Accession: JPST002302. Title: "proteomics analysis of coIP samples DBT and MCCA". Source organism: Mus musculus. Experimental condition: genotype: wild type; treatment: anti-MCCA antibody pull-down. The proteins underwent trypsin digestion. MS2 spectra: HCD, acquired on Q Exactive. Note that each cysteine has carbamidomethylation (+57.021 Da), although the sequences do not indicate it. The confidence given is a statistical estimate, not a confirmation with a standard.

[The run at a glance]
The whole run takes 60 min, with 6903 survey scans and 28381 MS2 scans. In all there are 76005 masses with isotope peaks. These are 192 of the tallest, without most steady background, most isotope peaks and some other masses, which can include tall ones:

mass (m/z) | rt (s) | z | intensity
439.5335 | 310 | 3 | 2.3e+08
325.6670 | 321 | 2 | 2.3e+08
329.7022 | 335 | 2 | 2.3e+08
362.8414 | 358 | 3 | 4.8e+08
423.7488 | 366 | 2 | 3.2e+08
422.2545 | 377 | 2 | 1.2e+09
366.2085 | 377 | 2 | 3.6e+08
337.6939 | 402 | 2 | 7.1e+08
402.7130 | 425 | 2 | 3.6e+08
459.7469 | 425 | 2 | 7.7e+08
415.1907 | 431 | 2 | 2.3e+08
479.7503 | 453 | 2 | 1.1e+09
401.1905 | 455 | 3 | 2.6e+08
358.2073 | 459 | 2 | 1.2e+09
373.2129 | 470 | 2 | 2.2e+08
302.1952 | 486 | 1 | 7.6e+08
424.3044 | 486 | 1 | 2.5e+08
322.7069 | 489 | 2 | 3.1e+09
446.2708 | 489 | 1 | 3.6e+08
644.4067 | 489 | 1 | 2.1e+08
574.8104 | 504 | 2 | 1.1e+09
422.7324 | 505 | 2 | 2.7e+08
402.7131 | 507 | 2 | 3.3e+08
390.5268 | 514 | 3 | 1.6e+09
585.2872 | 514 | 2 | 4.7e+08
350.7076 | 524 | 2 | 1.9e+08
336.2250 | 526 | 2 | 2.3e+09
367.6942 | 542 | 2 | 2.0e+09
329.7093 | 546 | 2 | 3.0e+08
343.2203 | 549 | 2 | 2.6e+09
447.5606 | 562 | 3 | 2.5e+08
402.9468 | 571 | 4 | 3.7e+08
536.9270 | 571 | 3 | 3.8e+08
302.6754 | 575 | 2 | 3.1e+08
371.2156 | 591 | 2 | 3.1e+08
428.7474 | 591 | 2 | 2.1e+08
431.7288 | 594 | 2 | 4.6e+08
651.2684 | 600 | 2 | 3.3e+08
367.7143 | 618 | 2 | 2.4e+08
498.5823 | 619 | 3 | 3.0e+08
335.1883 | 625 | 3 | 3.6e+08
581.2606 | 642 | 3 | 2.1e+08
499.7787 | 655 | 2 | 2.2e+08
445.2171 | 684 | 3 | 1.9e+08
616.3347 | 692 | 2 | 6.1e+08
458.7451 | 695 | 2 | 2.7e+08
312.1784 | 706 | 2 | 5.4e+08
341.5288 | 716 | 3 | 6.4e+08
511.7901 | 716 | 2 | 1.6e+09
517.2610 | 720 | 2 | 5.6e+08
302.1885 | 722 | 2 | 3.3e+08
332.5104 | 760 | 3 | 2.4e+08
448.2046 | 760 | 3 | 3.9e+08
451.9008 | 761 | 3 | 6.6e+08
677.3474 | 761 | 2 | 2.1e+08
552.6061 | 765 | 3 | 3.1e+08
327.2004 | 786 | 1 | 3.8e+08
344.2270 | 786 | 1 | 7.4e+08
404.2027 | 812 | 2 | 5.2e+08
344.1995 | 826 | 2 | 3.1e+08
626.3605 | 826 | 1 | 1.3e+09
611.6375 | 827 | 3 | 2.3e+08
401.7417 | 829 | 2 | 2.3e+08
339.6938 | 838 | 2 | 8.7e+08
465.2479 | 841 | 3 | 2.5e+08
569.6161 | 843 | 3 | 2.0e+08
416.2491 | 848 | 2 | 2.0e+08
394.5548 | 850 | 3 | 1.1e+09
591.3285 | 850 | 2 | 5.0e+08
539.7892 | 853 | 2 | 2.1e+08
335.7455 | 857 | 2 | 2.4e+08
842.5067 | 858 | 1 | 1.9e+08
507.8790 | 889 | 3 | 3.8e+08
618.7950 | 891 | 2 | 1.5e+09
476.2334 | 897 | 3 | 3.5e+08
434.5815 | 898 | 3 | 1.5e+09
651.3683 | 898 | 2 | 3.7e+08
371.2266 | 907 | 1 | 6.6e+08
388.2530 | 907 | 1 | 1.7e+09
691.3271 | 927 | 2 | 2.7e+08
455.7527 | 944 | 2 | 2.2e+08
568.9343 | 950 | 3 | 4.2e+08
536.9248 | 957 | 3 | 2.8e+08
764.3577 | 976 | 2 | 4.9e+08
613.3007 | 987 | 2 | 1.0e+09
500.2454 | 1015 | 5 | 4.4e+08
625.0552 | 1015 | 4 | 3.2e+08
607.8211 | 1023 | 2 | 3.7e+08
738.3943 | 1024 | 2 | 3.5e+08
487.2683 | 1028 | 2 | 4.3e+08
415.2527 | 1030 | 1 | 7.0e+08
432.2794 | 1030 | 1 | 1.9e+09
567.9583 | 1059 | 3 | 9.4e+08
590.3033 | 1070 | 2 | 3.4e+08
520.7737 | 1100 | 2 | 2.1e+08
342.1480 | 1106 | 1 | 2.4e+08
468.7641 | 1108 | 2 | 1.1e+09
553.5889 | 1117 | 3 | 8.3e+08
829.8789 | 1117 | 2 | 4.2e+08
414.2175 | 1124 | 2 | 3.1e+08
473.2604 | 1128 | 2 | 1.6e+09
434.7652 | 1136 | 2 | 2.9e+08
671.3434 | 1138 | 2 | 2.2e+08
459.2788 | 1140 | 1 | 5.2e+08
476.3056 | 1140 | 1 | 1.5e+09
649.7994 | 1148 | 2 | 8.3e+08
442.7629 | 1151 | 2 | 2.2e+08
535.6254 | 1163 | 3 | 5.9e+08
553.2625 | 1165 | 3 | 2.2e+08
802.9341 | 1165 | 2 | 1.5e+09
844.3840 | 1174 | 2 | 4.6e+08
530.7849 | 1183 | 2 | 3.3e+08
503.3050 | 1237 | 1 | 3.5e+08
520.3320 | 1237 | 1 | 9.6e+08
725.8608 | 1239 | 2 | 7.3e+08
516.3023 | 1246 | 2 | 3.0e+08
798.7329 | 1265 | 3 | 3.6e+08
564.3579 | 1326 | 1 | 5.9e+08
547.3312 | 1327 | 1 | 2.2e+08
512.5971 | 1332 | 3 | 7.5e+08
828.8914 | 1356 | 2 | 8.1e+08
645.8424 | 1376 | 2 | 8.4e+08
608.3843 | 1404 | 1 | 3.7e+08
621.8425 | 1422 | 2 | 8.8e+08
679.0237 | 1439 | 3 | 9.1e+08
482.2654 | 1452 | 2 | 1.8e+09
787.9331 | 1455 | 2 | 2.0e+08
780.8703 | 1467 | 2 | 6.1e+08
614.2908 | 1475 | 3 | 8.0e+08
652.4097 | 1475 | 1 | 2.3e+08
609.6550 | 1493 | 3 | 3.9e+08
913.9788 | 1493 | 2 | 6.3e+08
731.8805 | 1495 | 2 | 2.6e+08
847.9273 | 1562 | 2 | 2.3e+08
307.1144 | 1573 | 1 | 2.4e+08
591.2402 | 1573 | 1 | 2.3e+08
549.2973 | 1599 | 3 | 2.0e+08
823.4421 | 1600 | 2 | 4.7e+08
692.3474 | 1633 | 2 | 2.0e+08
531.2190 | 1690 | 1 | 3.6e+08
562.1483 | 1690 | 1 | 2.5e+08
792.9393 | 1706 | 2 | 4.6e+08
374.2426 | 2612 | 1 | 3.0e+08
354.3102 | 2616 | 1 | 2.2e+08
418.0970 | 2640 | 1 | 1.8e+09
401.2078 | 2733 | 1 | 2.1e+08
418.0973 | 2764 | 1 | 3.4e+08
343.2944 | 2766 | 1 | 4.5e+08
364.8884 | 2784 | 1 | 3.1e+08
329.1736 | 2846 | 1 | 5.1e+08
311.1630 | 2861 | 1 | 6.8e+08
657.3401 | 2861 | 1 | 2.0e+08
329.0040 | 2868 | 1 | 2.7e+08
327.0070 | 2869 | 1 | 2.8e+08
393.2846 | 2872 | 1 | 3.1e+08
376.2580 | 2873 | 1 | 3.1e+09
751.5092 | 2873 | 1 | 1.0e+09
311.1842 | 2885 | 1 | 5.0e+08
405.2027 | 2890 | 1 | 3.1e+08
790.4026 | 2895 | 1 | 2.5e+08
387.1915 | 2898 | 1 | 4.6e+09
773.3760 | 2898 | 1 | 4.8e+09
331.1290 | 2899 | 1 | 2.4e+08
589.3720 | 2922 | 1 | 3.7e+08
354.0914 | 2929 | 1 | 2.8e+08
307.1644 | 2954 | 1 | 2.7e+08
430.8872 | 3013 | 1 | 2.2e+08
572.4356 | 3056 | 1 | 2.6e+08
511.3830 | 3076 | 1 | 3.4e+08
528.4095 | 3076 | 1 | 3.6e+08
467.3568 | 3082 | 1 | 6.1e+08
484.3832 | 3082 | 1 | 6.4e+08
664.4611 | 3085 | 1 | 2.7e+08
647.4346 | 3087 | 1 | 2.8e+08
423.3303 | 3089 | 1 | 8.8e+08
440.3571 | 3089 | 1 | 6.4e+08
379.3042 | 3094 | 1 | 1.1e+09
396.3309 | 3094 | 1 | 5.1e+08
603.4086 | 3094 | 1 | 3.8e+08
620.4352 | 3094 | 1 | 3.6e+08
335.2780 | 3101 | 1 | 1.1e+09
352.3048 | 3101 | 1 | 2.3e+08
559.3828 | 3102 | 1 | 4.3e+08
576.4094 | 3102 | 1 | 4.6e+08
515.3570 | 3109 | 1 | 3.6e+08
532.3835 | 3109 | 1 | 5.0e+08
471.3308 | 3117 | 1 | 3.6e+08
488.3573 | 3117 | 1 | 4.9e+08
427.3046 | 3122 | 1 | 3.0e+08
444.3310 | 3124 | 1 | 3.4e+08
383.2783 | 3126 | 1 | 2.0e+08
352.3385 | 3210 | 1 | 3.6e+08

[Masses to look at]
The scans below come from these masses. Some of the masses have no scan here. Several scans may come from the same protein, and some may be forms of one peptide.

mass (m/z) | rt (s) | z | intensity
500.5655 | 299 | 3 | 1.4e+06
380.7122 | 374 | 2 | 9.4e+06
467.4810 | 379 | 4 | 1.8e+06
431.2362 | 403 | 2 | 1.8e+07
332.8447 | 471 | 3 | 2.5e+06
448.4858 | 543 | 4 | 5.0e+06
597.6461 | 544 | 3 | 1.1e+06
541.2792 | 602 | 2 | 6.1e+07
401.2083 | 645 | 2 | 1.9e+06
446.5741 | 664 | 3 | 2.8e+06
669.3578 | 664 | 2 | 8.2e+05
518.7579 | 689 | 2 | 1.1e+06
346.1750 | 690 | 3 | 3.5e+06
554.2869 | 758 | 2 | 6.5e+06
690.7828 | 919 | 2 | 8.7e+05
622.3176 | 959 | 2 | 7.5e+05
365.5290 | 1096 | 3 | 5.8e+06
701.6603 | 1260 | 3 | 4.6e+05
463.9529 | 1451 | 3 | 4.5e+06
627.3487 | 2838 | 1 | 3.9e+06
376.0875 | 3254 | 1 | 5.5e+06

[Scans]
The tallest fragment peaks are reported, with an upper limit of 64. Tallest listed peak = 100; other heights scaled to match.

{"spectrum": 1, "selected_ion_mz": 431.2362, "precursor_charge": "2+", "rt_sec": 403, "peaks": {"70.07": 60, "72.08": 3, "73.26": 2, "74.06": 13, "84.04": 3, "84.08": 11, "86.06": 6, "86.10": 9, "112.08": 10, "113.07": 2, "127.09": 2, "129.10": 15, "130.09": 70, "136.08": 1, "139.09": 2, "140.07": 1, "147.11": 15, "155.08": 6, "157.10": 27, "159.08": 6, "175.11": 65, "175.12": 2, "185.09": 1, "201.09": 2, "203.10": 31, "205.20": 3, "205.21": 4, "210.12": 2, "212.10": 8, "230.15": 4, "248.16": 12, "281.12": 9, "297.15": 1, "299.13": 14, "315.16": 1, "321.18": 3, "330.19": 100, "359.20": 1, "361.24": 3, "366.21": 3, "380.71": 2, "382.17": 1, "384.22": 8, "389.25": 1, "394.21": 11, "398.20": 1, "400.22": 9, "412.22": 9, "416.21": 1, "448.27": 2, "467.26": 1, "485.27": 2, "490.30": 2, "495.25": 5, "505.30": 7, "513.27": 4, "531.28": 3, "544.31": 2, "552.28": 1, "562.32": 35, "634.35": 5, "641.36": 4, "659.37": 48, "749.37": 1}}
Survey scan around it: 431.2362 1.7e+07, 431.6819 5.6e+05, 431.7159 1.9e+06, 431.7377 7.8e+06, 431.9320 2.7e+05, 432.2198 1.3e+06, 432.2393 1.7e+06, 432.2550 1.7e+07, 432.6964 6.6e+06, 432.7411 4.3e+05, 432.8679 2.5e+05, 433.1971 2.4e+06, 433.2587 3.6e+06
Best candidate: TTPGGSITK (confidence 0.99)
Protein: Methylcrotonoyl-CoA carboxylase subunit alpha, mitochondrial (Mccc1, Q99MR8)
Ion assignments:
- 330.19: y7^2
- 130.09: y1-17
- 175.11: a2
- 70.07: imm P
- 659.37: y7
- 562.32: y6
- 203.10: b2
- 147.11: y1
- 129.10: y1-18
- 299.13: int. PGGS
- 74.06: a1
- 248.16: y2
- 84.08: imm K-17
- 86.10: imm L/I
- 412.22: int. PGGSI
- 212.10: int. PGG
- 505.30: y5
- 155.08: int. PG
- 230.15: y2-18
- 513.27: int. PGGSIT
- 641.36: y7-18
- 321.18: y7-18^2
- 361.24: y3
- 127.09: int. PG-28
- 448.27: y4
- 544.31: y6-18
- 380.71: y8^2
- 185.09: b2-18
- 315.16: int. GGSI

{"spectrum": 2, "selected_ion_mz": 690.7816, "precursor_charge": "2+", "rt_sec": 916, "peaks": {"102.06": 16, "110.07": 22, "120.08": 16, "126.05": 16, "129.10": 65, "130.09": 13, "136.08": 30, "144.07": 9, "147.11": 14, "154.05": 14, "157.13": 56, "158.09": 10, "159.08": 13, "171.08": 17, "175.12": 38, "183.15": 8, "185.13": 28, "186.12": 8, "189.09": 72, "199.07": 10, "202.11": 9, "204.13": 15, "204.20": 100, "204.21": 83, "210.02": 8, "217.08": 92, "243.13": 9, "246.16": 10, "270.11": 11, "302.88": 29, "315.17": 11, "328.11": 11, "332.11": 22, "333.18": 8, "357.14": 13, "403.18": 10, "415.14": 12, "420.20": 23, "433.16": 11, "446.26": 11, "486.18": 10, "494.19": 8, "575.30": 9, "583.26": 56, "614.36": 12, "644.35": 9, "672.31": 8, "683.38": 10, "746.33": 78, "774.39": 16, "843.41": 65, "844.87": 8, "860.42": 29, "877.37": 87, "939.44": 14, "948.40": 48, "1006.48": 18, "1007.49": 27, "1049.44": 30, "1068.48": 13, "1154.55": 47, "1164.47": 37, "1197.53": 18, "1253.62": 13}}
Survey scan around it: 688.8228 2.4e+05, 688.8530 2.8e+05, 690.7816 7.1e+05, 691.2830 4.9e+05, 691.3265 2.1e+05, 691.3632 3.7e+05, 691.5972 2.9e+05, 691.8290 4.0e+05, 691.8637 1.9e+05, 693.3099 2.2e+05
Best candidate: SEDTAMYFCTR (confidence 0.99)
Protein: Ig Heavy chain (IgH, A0A0F7W8R9)
Ion assignments:
- 217.08: b2
- 877.37: y6
- 746.33: y5
- 189.09: a2
- 583.26: y4
- 948.40: y7
- 175.12: y1
- 1164.47: y9
- 1049.44: y8
- 136.08: imm Y
- 332.11: b3
- 120.08: imm F
- 102.06: imm E
- 415.14: b4-18
- 433.16: b4
- 199.07: b2-18
- 486.18: b5-18
- 158.09: y1-17
Probably mixed in: ALEESNYELEGK (2+, m/z 691.33): y1 147.11, b2 185.13, y2 204.13, y3 333.18, y4 446.26, y5 575.30, y8 939.44, y9 1068.48, y10 1197.53

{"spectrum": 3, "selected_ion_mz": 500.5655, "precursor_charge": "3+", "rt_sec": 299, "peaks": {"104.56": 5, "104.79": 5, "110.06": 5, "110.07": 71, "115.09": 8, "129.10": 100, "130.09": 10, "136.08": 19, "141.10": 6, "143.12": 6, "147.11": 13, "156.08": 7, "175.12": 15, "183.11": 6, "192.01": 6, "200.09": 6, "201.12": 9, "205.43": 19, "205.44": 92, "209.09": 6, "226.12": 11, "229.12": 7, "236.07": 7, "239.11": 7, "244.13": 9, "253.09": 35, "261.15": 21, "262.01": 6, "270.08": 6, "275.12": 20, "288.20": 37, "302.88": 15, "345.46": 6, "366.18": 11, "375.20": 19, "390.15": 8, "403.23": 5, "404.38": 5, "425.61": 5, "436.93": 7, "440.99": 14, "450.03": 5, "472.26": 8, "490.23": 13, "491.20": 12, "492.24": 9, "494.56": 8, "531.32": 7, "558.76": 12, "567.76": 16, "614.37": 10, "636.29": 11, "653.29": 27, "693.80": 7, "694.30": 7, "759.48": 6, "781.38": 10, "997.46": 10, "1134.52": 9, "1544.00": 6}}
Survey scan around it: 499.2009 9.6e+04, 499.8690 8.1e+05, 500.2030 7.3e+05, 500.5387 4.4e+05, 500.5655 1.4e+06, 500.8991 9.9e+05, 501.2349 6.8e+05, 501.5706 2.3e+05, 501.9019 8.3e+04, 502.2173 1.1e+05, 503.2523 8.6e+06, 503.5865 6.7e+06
Best candidate: IDHHTDKYDNNK (confidence 0.99)
Protein: Coagulation factor XIII A chain (F13a1, Q8BH61)
Ion assignments:
- 129.10: y1-18
- 110.07: imm H
- 653.29: y5
- 261.15: y2
- 375.20: y3
- 136.08: imm Y
- 567.76: y9^2
- 490.23: y4
- 147.11: y1
- 491.20: int. DHHT
- 558.76: y9-18^2
- 636.29: y10^2
- 366.18: b3
- 781.38: y6
- 130.09: y1-17
- 997.46: y8
- 1134.52: y9
- 201.12: a2
- 244.13: y2-17
- 390.15: int. DHH
- 494.56: prec-18^3
- 694.30: y11^2+i
- 229.12: b2
- 693.80: y11^2

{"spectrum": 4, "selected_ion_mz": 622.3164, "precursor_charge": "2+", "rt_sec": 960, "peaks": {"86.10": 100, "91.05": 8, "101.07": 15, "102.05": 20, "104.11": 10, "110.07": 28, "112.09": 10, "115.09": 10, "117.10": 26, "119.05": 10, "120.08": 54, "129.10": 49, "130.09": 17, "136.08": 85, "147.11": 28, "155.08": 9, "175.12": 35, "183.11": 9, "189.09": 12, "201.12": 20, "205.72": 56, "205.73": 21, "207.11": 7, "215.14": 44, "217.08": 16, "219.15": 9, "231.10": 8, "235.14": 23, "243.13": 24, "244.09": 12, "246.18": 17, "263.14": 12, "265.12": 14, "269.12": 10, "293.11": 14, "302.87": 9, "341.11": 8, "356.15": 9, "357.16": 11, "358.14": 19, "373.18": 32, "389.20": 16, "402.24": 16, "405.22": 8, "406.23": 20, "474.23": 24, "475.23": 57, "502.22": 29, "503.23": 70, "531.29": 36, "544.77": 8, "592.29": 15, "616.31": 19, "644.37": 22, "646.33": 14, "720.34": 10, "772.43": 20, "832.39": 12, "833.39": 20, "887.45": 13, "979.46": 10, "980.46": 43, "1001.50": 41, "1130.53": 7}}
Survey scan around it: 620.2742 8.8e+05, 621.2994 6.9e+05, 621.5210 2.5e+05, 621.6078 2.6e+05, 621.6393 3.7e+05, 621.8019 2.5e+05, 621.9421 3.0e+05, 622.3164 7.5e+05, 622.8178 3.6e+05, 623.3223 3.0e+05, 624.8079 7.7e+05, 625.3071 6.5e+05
Best candidate: LENDQIENLR (confidence 0.99)
Protein: Methionine--tRNA ligase, cytoplasmic (Mars1, Q68FL6)
Ion assignments:
- 86.10: imm L/I
- 215.14: a2
- 1001.50: y8
- 531.29: y4
- 175.12: y1
- 243.13: b2
- 644.37: y5
- 772.43: y6
- 102.05: imm E
- 402.24: y3
- 101.07: imm Q
- 887.45: y7
- 112.09: imm R-17
- 1130.53: y9

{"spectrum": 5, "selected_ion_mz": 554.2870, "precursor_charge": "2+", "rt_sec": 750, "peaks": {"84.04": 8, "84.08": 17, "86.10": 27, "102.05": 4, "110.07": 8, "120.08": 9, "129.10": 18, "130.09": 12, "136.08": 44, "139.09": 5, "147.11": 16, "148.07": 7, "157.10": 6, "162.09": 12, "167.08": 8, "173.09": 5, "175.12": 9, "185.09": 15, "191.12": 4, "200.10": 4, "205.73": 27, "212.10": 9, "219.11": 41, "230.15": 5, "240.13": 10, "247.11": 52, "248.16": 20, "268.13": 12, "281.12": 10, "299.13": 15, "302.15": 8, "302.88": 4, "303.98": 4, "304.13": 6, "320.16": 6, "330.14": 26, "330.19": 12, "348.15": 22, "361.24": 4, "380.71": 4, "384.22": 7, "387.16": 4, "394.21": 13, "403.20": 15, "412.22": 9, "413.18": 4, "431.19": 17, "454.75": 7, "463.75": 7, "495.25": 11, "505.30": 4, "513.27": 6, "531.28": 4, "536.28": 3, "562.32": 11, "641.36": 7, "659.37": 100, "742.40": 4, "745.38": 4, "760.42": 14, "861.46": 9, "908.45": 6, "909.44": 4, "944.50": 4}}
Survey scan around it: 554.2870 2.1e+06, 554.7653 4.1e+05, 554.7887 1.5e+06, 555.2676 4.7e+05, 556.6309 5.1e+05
Relative to scan 1, this peptide measures about 246.10 Da heavier. The peaks in common include that scan's y1, y2, y3, y5, y6, y7, y7^2 and y8^2.
Best candidate: [Delta:H(2)C(2)]-YGTTPGGSITK (confidence 0.80)
Protein: Methylcrotonoyl-CoA carboxylase subunit alpha, mitochondrial (Mccc1, Q99MR8), if the peptide is right
Ion assignments:
- 659.37: y7
- 247.11: b2
- 136.08: imm Y
- 219.11: a2
- 86.10: imm L/I
- 330.14: b3-18
- 348.15: b3
- 248.16: y2
- 129.10: y1-18
- 431.19: b4-18
- 84.08: imm K-17
- 147.11: y1
- 299.13: int. PGGS
- 760.42: y8
- 330.19: y7^2
- 162.09: a1
- 130.09: y1-17
- 562.32: y6
- 861.46: y9
- 412.22: int. PGGSI
- 212.10: int. PGG
- 641.36: y7-18
- 513.27: int. PGGSIT
- 320.16: a3
- 230.15: y2-18
- 361.24: y3
- 505.30: y5
- 380.71: y8^2
- 742.40: y8-18

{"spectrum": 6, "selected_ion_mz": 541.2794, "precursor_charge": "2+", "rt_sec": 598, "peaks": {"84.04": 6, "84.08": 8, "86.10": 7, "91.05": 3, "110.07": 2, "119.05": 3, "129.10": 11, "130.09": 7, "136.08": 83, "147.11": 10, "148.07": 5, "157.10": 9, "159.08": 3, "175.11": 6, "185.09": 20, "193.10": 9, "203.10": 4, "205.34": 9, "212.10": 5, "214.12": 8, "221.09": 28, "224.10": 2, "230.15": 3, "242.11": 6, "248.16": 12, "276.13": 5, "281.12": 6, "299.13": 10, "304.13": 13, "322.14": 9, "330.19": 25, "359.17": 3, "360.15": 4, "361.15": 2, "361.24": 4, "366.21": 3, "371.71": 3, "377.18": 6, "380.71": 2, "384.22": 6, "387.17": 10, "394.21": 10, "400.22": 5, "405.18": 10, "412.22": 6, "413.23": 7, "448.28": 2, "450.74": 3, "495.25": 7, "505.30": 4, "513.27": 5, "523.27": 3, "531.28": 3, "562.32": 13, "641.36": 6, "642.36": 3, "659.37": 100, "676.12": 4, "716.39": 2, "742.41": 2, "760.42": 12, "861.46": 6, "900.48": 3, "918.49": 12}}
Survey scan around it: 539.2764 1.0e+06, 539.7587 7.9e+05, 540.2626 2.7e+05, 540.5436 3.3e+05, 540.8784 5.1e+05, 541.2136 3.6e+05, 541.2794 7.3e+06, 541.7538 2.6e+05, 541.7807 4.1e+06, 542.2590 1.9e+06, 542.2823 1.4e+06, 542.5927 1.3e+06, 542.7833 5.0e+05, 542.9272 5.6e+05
Against scan 1, this peptide measures about 220.09 Da heavier. Shared peaks include scan 1's y2, y3, y4, y5, y6, y7, y7^2 and y8^2.
Best candidate: YGTTPGGSITK (confidence 0.99)
Protein: Methylcrotonoyl-CoA carboxylase subunit alpha, mitochondrial (Mccc1, Q99MR8)
Ion assignments:
- 659.37: y7
- 136.08: imm Y
- 221.09: b2
- 330.19: y7^2
- 185.09: int. TT-18
- 304.13: b3-18
- 562.32: y6
- 918.49: y10
- 248.16: y2
- 760.42: y8
- 129.10: y1-18
- 405.18: b4-18
- 147.11: y1
- 299.13: int. PGGS
- 322.14: b3
- 193.10: a2
- 84.08: imm K-17
- 86.10: imm L/I
- 130.09: y1-17
- 412.22: int. PGGSI
- 641.36: y7-18
- 175.11: int. TT-28
- 861.46: y9
- 212.10: int. PGG
- 513.27: int. PGGSIT
- 505.30: y5
- 361.24: y3
- 203.10: int. TT
- 371.71: y8-18^2
- 900.48: y10-18
- 159.08: int. GT
- 230.15: y2-18
- 450.74: y10-18^2
- 448.28: y4
- 380.71: y8^2
- 742.41: y8-18

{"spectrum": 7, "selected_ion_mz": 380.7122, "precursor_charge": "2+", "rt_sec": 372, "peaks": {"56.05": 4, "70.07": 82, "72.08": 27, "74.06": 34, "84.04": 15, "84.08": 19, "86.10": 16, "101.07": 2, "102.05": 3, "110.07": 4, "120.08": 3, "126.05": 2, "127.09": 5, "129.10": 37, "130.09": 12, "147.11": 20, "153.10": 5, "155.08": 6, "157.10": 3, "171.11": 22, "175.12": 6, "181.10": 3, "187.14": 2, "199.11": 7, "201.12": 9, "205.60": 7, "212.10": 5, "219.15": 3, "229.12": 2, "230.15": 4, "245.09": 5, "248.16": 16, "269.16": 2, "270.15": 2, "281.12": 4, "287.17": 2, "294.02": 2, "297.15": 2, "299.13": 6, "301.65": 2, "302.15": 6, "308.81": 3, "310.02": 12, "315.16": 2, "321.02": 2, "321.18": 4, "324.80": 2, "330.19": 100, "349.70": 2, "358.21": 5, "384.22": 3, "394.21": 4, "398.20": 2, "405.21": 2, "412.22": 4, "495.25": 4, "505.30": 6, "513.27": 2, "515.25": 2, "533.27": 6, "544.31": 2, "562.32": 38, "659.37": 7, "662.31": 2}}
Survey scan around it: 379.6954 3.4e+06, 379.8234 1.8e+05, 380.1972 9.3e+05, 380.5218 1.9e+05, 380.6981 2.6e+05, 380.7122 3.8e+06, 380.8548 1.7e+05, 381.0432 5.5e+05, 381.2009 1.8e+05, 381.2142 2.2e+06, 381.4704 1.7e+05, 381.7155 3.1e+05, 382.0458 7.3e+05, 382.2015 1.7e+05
Compared with scan 1, this peptide measures about 101.05 Da lighter. The peaks in common include that scan's y1, y2, y5, y6, y7 and y7^2.
Best candidate: TPGGSITK (confidence 0.99)
Protein: Methylcrotonoyl-CoA carboxylase subunit alpha, mitochondrial (Mccc1, Q99MR8)
Ion assignments:
- 330.19: y7^2
- 70.07: imm P
- 562.32: y6
- 129.10: y1-18
- 74.06: a1
- 171.11: a2
- 147.11: y1
- 84.08: imm K-17
- 86.10: imm L/I
- 248.16: y2
- 130.09: y1-17
- 201.12: int. SI
- 659.37: y7
- 199.11: b2
- 155.08: int. PG
- 299.13: int. PGGS
- 505.30: y5
- 212.10: int. PGG
- 127.09: int. PG-28
- 412.22: int. PGGSI
- 321.18: y7-18^2
- 230.15: y2-18
- 495.25: b6-18
- 181.10: b2-18
- 513.27: b6
- 315.16: int. GGSI
- 544.31: y6-18

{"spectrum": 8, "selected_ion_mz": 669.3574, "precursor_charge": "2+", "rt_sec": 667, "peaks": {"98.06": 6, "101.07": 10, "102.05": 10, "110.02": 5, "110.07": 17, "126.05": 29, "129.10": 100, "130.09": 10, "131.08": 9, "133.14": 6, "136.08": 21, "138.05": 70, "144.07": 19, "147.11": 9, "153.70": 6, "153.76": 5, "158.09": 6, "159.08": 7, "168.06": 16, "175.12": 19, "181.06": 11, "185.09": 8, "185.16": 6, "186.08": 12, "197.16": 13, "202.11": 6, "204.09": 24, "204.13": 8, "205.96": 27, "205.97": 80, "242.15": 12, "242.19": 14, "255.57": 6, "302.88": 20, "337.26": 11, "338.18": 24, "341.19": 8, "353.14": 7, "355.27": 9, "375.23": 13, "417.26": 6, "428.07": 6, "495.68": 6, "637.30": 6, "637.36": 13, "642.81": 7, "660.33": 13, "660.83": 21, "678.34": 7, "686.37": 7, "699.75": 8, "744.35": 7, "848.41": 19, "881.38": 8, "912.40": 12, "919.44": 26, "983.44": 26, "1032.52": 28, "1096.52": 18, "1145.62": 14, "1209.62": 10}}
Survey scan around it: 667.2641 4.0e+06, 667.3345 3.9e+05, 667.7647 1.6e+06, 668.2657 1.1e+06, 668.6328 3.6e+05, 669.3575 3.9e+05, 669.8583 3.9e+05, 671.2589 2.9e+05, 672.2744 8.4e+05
Best candidate: KLIASM[Oxidation]TSDSLR (confidence 0.99)
Protein: Coagulation factor XIII A chain (F13a1, Q8BH61)
Ion assignments:
- 1032.52: y10-64
- 919.44: y9-64
- 983.44: y9
- 848.41: y8-64
- 175.12: y1
- 1096.52: y10
- 242.19: b2
- 660.33: y6-18
- 375.23: y3
- 637.36: prec-64^2
- 912.40: y8
- 337.26: b3-18
- 1209.62: y11
- 355.27: b3
- 678.34: y6
- 158.09: y1-17

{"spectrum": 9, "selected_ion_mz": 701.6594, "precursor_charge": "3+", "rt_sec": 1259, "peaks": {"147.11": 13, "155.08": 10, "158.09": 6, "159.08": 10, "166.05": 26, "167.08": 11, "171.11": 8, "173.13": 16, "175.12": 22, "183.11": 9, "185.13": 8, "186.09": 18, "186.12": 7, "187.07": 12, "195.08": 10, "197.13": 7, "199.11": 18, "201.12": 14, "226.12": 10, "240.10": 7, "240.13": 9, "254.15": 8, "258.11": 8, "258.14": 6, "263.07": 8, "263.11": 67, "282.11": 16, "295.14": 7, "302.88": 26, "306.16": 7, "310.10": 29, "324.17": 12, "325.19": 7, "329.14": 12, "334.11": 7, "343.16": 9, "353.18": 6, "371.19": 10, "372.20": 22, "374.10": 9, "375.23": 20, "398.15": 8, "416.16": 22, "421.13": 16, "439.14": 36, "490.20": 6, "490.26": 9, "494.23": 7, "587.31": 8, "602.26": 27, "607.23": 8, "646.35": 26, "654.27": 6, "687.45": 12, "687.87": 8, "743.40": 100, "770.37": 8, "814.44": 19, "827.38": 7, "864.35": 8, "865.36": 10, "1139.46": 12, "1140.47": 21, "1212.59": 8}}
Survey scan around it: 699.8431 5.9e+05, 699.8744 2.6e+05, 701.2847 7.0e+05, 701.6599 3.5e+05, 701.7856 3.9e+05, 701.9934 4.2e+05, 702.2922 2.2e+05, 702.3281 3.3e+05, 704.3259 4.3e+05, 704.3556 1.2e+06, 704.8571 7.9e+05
Best candidate: GQ[Deamidated]VGGDVNVEM[Oxidation]DAAPGVDLSR (confidence 0.45); or GQVGGDVN[Deamidated]VEM[Oxidation]DAAPGVDLSR (confidence 0.35)
Protein: Keratin, type I cytoskeletal 14 (KRT14, P02533, Homo sapiens) (or a close relative), a common contaminant
Ion assignments, taking the likeliest candidate:
- 743.40: y7
- 646.35: y6
- 372.20: y7^2
- 175.12: y1
- 375.23: y3
- 814.44: y8
- 187.07: b2
- 329.14: int. DVN
- 226.12: int. APG
- 159.08: a2
- 343.16: b4
- 490.26: y4
- 240.13: int. AAP
- 258.11: int. DAA
- 254.15: int. PGV
- 1212.59: y12-64
- 334.11: int. M[Oxidation]DA
- 325.19: int. APGV
- 827.38: b9
- 158.09: y1-17
- 258.14: a3
- 490.20: int. NVEM[Oxidation]

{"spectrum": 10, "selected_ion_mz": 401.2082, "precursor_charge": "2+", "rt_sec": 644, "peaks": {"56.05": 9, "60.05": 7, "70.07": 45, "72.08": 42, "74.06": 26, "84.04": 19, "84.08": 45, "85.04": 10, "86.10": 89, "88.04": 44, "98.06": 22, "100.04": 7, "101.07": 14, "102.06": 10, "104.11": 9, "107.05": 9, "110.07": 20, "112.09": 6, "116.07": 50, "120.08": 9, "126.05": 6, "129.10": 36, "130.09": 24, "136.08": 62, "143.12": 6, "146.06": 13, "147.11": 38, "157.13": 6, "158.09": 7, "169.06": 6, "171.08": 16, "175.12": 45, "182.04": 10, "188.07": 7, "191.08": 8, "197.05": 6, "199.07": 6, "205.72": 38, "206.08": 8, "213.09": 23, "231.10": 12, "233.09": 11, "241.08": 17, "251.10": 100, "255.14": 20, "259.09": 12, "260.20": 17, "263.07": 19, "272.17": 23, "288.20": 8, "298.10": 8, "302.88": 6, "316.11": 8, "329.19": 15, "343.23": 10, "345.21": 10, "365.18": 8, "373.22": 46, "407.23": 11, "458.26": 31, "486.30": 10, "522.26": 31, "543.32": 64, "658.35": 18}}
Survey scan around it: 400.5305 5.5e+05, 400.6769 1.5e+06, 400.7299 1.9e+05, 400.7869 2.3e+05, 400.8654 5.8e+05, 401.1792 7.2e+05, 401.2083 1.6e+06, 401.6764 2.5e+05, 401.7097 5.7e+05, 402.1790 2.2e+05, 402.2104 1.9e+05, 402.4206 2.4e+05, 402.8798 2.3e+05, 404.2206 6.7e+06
Best candidate: EEGLTPR (confidence 0.98)
Protein: Methionine--tRNA ligase, cytoplasmic (Mars1, Q68FL6)
Ion assignments:
- 86.10: imm L/I
- 543.32: y5
- 373.22: y3
- 70.07: imm P
- 175.12: y1
- 74.06: imm T
- 272.17: y2
- 255.14: y2-17
- 84.04: imm E-18
- 241.08: b2-18
- 259.09: b2
- 231.10: a2
- 486.30: y4
- 102.06: a1
- 316.11: b3
- 298.10: b3-18
- 158.09: y1-17
- 112.09: imm R-17

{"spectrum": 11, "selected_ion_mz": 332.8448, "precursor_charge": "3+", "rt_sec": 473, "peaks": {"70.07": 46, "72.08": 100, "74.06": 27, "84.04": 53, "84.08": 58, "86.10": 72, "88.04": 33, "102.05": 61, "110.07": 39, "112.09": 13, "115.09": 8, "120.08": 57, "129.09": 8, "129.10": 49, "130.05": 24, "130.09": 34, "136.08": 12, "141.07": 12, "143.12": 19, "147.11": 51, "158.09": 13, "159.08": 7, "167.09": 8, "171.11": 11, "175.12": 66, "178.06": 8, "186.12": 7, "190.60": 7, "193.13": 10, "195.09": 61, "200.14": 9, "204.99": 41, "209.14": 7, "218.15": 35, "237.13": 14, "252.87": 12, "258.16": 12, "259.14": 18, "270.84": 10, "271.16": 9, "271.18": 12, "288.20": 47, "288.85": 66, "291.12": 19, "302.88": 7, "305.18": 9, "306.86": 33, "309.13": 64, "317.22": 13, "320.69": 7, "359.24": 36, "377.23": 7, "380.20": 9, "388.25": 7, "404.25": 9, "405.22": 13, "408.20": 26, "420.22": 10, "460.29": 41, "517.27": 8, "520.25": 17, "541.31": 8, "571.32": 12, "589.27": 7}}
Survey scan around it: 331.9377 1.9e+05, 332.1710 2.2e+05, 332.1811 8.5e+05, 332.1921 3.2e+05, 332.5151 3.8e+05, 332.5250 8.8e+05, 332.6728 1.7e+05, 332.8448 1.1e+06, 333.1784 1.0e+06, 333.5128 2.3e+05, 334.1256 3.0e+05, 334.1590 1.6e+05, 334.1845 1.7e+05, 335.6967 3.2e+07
Best candidate: GHNVETALR (confidence 0.99)
Protein: Heat shock 70 kDa protein 12B (Hspa12b, Q9CZJ2)
Ion assignments:
- 72.08: imm V
- 86.10: imm L/I
- 175.12: y1
- 309.13: b3
- 102.05: imm E
- 195.09: b2
- 84.04: imm E-18
- 288.20: y2
- 460.29: y4
- 110.07: imm H
- 359.24: y3
- 74.06: imm T
- 408.20: b4
- 291.12: b3-18
- 158.09: y1-17
- 112.09: imm R-17
- 271.18: y2-17
- 571.32: y5-18
- 380.20: a4
- 167.09: a2

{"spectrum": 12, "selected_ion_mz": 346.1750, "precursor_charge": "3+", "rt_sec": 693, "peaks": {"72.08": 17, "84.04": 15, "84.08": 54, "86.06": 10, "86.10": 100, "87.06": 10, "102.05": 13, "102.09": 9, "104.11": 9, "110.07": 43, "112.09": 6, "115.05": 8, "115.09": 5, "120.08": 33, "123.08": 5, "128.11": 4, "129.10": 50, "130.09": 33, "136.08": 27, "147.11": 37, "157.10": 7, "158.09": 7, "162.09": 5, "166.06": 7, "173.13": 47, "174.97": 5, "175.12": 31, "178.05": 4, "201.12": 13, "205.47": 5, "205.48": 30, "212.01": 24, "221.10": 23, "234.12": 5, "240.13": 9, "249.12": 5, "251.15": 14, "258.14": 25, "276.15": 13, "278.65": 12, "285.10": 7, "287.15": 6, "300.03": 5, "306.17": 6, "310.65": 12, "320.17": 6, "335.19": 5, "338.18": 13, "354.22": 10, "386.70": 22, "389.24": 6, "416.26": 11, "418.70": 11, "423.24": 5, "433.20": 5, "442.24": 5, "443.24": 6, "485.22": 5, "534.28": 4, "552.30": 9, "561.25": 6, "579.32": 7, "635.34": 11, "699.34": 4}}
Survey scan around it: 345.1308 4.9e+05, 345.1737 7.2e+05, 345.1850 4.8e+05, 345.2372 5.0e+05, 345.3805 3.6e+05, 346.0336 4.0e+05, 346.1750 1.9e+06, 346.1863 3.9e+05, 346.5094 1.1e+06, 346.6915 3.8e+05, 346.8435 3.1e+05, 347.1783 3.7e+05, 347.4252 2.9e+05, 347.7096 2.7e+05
Best candidate: SLHM[Oxidation]YLEK (confidence 0.99)
Protein: Enoyl-CoA delta isomerase 1, mitochondrial (Eci1, P42125)
Ion assignments:
- 86.10: imm L/I
- 84.08: imm K-17
- 129.10: y1-18
- 173.13: a2
- 110.07: imm H
- 147.11: y1
- 130.09: y1-17
- 136.08: imm Y
- 258.14: y2-18
- 386.70: y6-64^2
- 84.04: imm E-18
- 251.15: int. LH
- 102.05: imm E
- 276.15: y2
- 201.12: b2
- 338.18: b3
- 418.70: y6^2
- 635.34: y5-64
- 552.30: y4
- 285.10: int. HM[Oxidation]
- 389.24: y3
- 561.25: int. LHM[Oxidation]Y
- 320.17: b3-18
- 485.22: b4
- 534.28: y4-18
- 699.34: y5

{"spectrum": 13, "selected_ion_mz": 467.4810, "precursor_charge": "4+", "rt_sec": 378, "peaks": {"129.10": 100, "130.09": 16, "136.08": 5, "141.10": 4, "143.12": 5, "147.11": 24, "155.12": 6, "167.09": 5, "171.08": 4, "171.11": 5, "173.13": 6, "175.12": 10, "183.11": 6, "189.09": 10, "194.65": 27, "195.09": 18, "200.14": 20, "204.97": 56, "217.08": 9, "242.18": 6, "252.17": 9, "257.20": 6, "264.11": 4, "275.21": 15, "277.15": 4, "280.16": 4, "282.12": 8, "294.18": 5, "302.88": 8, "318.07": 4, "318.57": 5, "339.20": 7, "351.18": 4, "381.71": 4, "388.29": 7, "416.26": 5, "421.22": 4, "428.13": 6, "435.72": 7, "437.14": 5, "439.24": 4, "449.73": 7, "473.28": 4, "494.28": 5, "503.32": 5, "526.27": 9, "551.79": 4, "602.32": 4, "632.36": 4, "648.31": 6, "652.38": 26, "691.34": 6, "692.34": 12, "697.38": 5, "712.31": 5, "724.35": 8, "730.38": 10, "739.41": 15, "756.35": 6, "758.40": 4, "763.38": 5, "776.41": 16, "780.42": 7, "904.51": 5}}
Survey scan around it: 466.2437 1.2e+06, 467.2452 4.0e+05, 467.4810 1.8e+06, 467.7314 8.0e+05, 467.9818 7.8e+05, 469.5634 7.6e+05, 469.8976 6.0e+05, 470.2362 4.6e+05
Best candidate: NLKSEEDM[Oxidation]KGSEDLKK (confidence 0.99)
Protein: Myoglobin (Mb, P04247)
Ion assignments:
- 129.10: y1-18
- 194.65: y3^2
- 147.11: y1
- 200.14: a2
- 130.09: y1-17
- 776.41: y7
- 275.21: y2
- 526.27: y9^2
- 724.35: y13-64^2
- 388.29: y3
- 339.20: b3-17
- 648.31: y11^2
- 756.35: y13^2
- 257.20: y2-18
- 503.32: y4
- 904.51: y8
- 494.28: y9-64^2
- 351.18: y9^3
- 632.36: y5
- 758.40: y7-18

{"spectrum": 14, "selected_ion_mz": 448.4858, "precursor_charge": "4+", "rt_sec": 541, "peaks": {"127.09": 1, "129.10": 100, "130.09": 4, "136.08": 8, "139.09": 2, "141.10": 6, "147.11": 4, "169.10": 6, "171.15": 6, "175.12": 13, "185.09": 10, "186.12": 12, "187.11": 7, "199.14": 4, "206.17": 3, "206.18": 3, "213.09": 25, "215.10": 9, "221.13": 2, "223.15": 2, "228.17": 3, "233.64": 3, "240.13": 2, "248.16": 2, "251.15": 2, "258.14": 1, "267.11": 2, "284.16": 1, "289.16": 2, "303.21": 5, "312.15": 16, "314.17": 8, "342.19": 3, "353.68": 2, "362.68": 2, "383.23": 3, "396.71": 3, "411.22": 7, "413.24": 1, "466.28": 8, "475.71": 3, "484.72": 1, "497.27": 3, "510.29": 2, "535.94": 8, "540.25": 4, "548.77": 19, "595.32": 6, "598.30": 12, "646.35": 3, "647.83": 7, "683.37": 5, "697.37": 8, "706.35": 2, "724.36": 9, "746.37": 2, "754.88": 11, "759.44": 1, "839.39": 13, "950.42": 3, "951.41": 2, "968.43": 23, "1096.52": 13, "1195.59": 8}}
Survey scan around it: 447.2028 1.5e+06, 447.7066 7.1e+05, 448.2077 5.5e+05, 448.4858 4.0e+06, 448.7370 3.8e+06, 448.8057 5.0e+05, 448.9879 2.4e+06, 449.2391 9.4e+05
Best candidate: GKPDVVVKEDEEYKR (confidence 0.99)
Protein: Acetyl-CoA acetyltransferase, mitochondrial (Acat1, Q8QZT1)
Ion assignments:
- 213.09: int. PD
- 968.43: y7
- 548.77: y8^2
- 312.15: int. PDV
- 175.12: y1
- 839.39: y6
- 1096.52: y8
- 186.12: b2
- 598.30: y9^2
- 754.88: y12^2
- 185.09: int. PD-28
- 215.10: int. DV
- 724.36: y5
- 466.28: y3
- 314.17: int. DVV
- 697.37: y11^2
- 136.08: imm Y
- 1195.59: y9
- 535.94: y13^3
- 411.22: int. PDVV
- 187.11: int. DV-28
- 647.83: y10^2
- 171.15: int. VV-28
- 595.32: y4
- 169.10: b2-17
- 303.21: y2
- 540.25: y8-17^2
- 199.14: int. VV
- 228.17: int. VK
- 950.42: y7-18
- 233.64: y3^2
- 475.71: y7-18^2
- 497.27: b5
- 240.13: b5-18^2
- 706.35: y5-18
- 353.68: y5-18^2
- 362.68: y5^2
- 289.16: y4-18^2
- 510.29: int. PDVVV
- 746.37: y12-17^2
- 484.72: y7^2
- 413.24: int. DVVV
- 258.14: int. KE

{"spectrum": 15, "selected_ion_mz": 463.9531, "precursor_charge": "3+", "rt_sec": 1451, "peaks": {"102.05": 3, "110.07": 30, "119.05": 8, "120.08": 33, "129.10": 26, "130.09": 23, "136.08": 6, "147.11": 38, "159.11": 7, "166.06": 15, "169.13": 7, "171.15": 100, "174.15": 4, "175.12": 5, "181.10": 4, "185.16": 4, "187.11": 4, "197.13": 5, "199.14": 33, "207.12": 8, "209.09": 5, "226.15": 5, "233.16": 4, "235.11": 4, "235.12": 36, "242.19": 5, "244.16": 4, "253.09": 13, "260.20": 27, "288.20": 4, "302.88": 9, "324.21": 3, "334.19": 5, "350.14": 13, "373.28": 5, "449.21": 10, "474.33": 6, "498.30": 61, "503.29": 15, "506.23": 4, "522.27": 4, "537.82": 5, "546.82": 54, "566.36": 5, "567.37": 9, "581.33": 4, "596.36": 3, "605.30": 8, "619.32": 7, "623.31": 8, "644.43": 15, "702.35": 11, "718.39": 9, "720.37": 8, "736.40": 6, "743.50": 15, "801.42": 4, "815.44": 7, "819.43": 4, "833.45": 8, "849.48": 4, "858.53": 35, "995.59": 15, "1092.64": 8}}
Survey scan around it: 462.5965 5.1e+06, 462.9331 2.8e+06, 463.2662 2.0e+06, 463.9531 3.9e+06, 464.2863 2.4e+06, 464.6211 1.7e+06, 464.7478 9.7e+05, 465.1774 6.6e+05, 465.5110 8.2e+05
Best candidate: VVVPHDVGLTILK (confidence 0.99)
Protein: Heat shock 70 kDa protein 12B (Hspa12b, Q9CZJ2)
Ion assignments:
- 171.15: a2
- 498.30: y9^2
- 546.82: y10^2
- 147.11: y1
- 235.12: int. PH
- 858.53: y8
- 199.14: b2
- 110.07: imm H
- 260.20: y2
- 129.10: y1-18
- 130.09: y1-17
- 743.50: y7
- 644.43: y6
- 995.59: y9
- 350.14: int. PHD
- 253.09: int. HD
- 449.21: int. VPHD
- 1092.64: y10
- 207.12: int. PH-28
- 169.13: int. VP-28
- 619.32: int. PHDVGL
- 474.33: y4
- 373.28: y3
- 242.19: y2-18
- 197.13: int. VP
- 334.19: int. VPH
- 537.82: y10-18^2
- 506.23: int. PHDVG
- 596.36: y11^2

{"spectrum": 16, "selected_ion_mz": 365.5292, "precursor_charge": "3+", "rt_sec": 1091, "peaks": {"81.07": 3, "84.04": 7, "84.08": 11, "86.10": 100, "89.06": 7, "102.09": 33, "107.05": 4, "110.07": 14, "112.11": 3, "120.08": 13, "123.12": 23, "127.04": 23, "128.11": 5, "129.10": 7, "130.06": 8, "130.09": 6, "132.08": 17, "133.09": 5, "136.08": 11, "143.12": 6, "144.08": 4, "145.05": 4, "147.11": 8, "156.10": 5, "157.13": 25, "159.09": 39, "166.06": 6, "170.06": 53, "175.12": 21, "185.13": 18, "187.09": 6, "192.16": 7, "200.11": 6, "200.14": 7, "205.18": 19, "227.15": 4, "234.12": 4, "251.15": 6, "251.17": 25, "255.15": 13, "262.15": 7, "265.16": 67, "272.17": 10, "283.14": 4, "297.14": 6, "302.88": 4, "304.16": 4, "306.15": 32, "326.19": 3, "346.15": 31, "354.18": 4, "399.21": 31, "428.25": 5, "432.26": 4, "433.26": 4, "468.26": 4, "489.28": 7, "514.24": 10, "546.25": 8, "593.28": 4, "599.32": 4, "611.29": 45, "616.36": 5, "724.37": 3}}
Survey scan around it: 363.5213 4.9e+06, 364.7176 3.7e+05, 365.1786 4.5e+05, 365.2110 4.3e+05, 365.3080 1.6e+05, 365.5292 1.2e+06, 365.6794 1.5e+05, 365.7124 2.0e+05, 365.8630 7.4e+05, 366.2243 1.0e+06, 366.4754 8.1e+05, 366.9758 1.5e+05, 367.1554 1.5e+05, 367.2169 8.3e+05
Best candidate: WLAIPDHSR (confidence 0.99)
Protein: Enoyl-CoA delta isomerase 1, mitochondrial (Eci1, P42125)
Ion assignments:
- 86.10: imm L/I
- 611.29: y5
- 159.09: imm W
- 306.15: y5^2
- 399.21: y3
- 175.12: y1
- 110.07: imm H
- 514.24: y4
- 272.17: a2
- 262.15: y2
- 200.11: y3^2
- 297.14: y5-18^2
- 354.18: y6-17^2
- 593.28: y5-18
- 724.37: y6

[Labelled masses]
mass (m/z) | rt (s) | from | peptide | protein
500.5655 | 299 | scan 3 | IDHHTDKYDNNK | F13a1
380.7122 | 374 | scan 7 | TPGGSITK | Mccc1
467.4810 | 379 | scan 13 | NLKSEEDM[Oxidation]KGSEDLKK | Mb
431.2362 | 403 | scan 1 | TTPGGSITK | Mccc1
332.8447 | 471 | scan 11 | GHNVETALR | Hspa12b
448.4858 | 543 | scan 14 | GKPDVVVKEDEEYKR | Acat1
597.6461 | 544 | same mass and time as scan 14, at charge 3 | GKPDVVVKEDEEYKR | Acat1
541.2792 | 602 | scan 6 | YGTTPGGSITK | Mccc1
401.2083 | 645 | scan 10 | EEGLTPR | Mars1
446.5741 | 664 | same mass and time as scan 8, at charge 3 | KLIASM[Oxidation]TSDSLR | F13a1
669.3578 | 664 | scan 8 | KLIASM[Oxidation]TSDSLR | F13a1
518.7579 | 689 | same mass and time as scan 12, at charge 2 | SLHM[Oxidation]YLEK | Eci1
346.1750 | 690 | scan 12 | SLHM[Oxidation]YLEK | Eci1
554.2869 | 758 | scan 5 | [Delta:H(2)C(2)]-YGTTPGGSITK (uncertain) | Mccc1, if the peptide is right
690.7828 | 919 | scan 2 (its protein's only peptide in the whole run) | SEDTAMYFCTR | IgH (rests on one peptide)
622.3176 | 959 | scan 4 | LENDQIENLR | Mars1
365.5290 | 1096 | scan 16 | WLAIPDHSR | Eci1
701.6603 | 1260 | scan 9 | GQ[Deamidated]VGGDVNVEM[Oxidation]DAAPGVDLSR (site uncertain) | KRT14 of Homo sapiens (or a close relative), a contaminant
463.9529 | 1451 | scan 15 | VVVPHDVGLTILK | Hspa12b
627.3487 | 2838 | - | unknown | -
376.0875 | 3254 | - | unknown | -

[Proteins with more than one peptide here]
- Scans 1, 6 and 7: 3 peptides of Methylcrotonoyl-CoA carboxylase subunit alpha, mitochondrial (Mccc1, Q99MR8). These scans cover residues 37-47 of its 717 residues. Scan 5 may belong here too.
- Scans 3 and 8: 2 peptides of Coagulation factor XIII A chain (F13a1, Q8BH61). These scans cover residues 63-74 and 705-716 of its 732 residues.
- Scans 4 and 10: 2 peptides of Methionine--tRNA ligase, cytoplasmic (Mars1, Q68FL6). These scans cover residues 326-332 and 807-816 of its 902 residues.
- Scans 11 and 15: 2 peptides of Heat shock 70 kDa protein 12B (Hspa12b, Q9CZJ2). These scans cover residues 423-431 and 510-522 of its 685 residues.
- Scans 12 and 16: 2 peptides of Enoyl-CoA delta isomerase 1, mitochondrial (Eci1, P42125). These scans cover residues 230-238 and 276-283 of its 289 residues.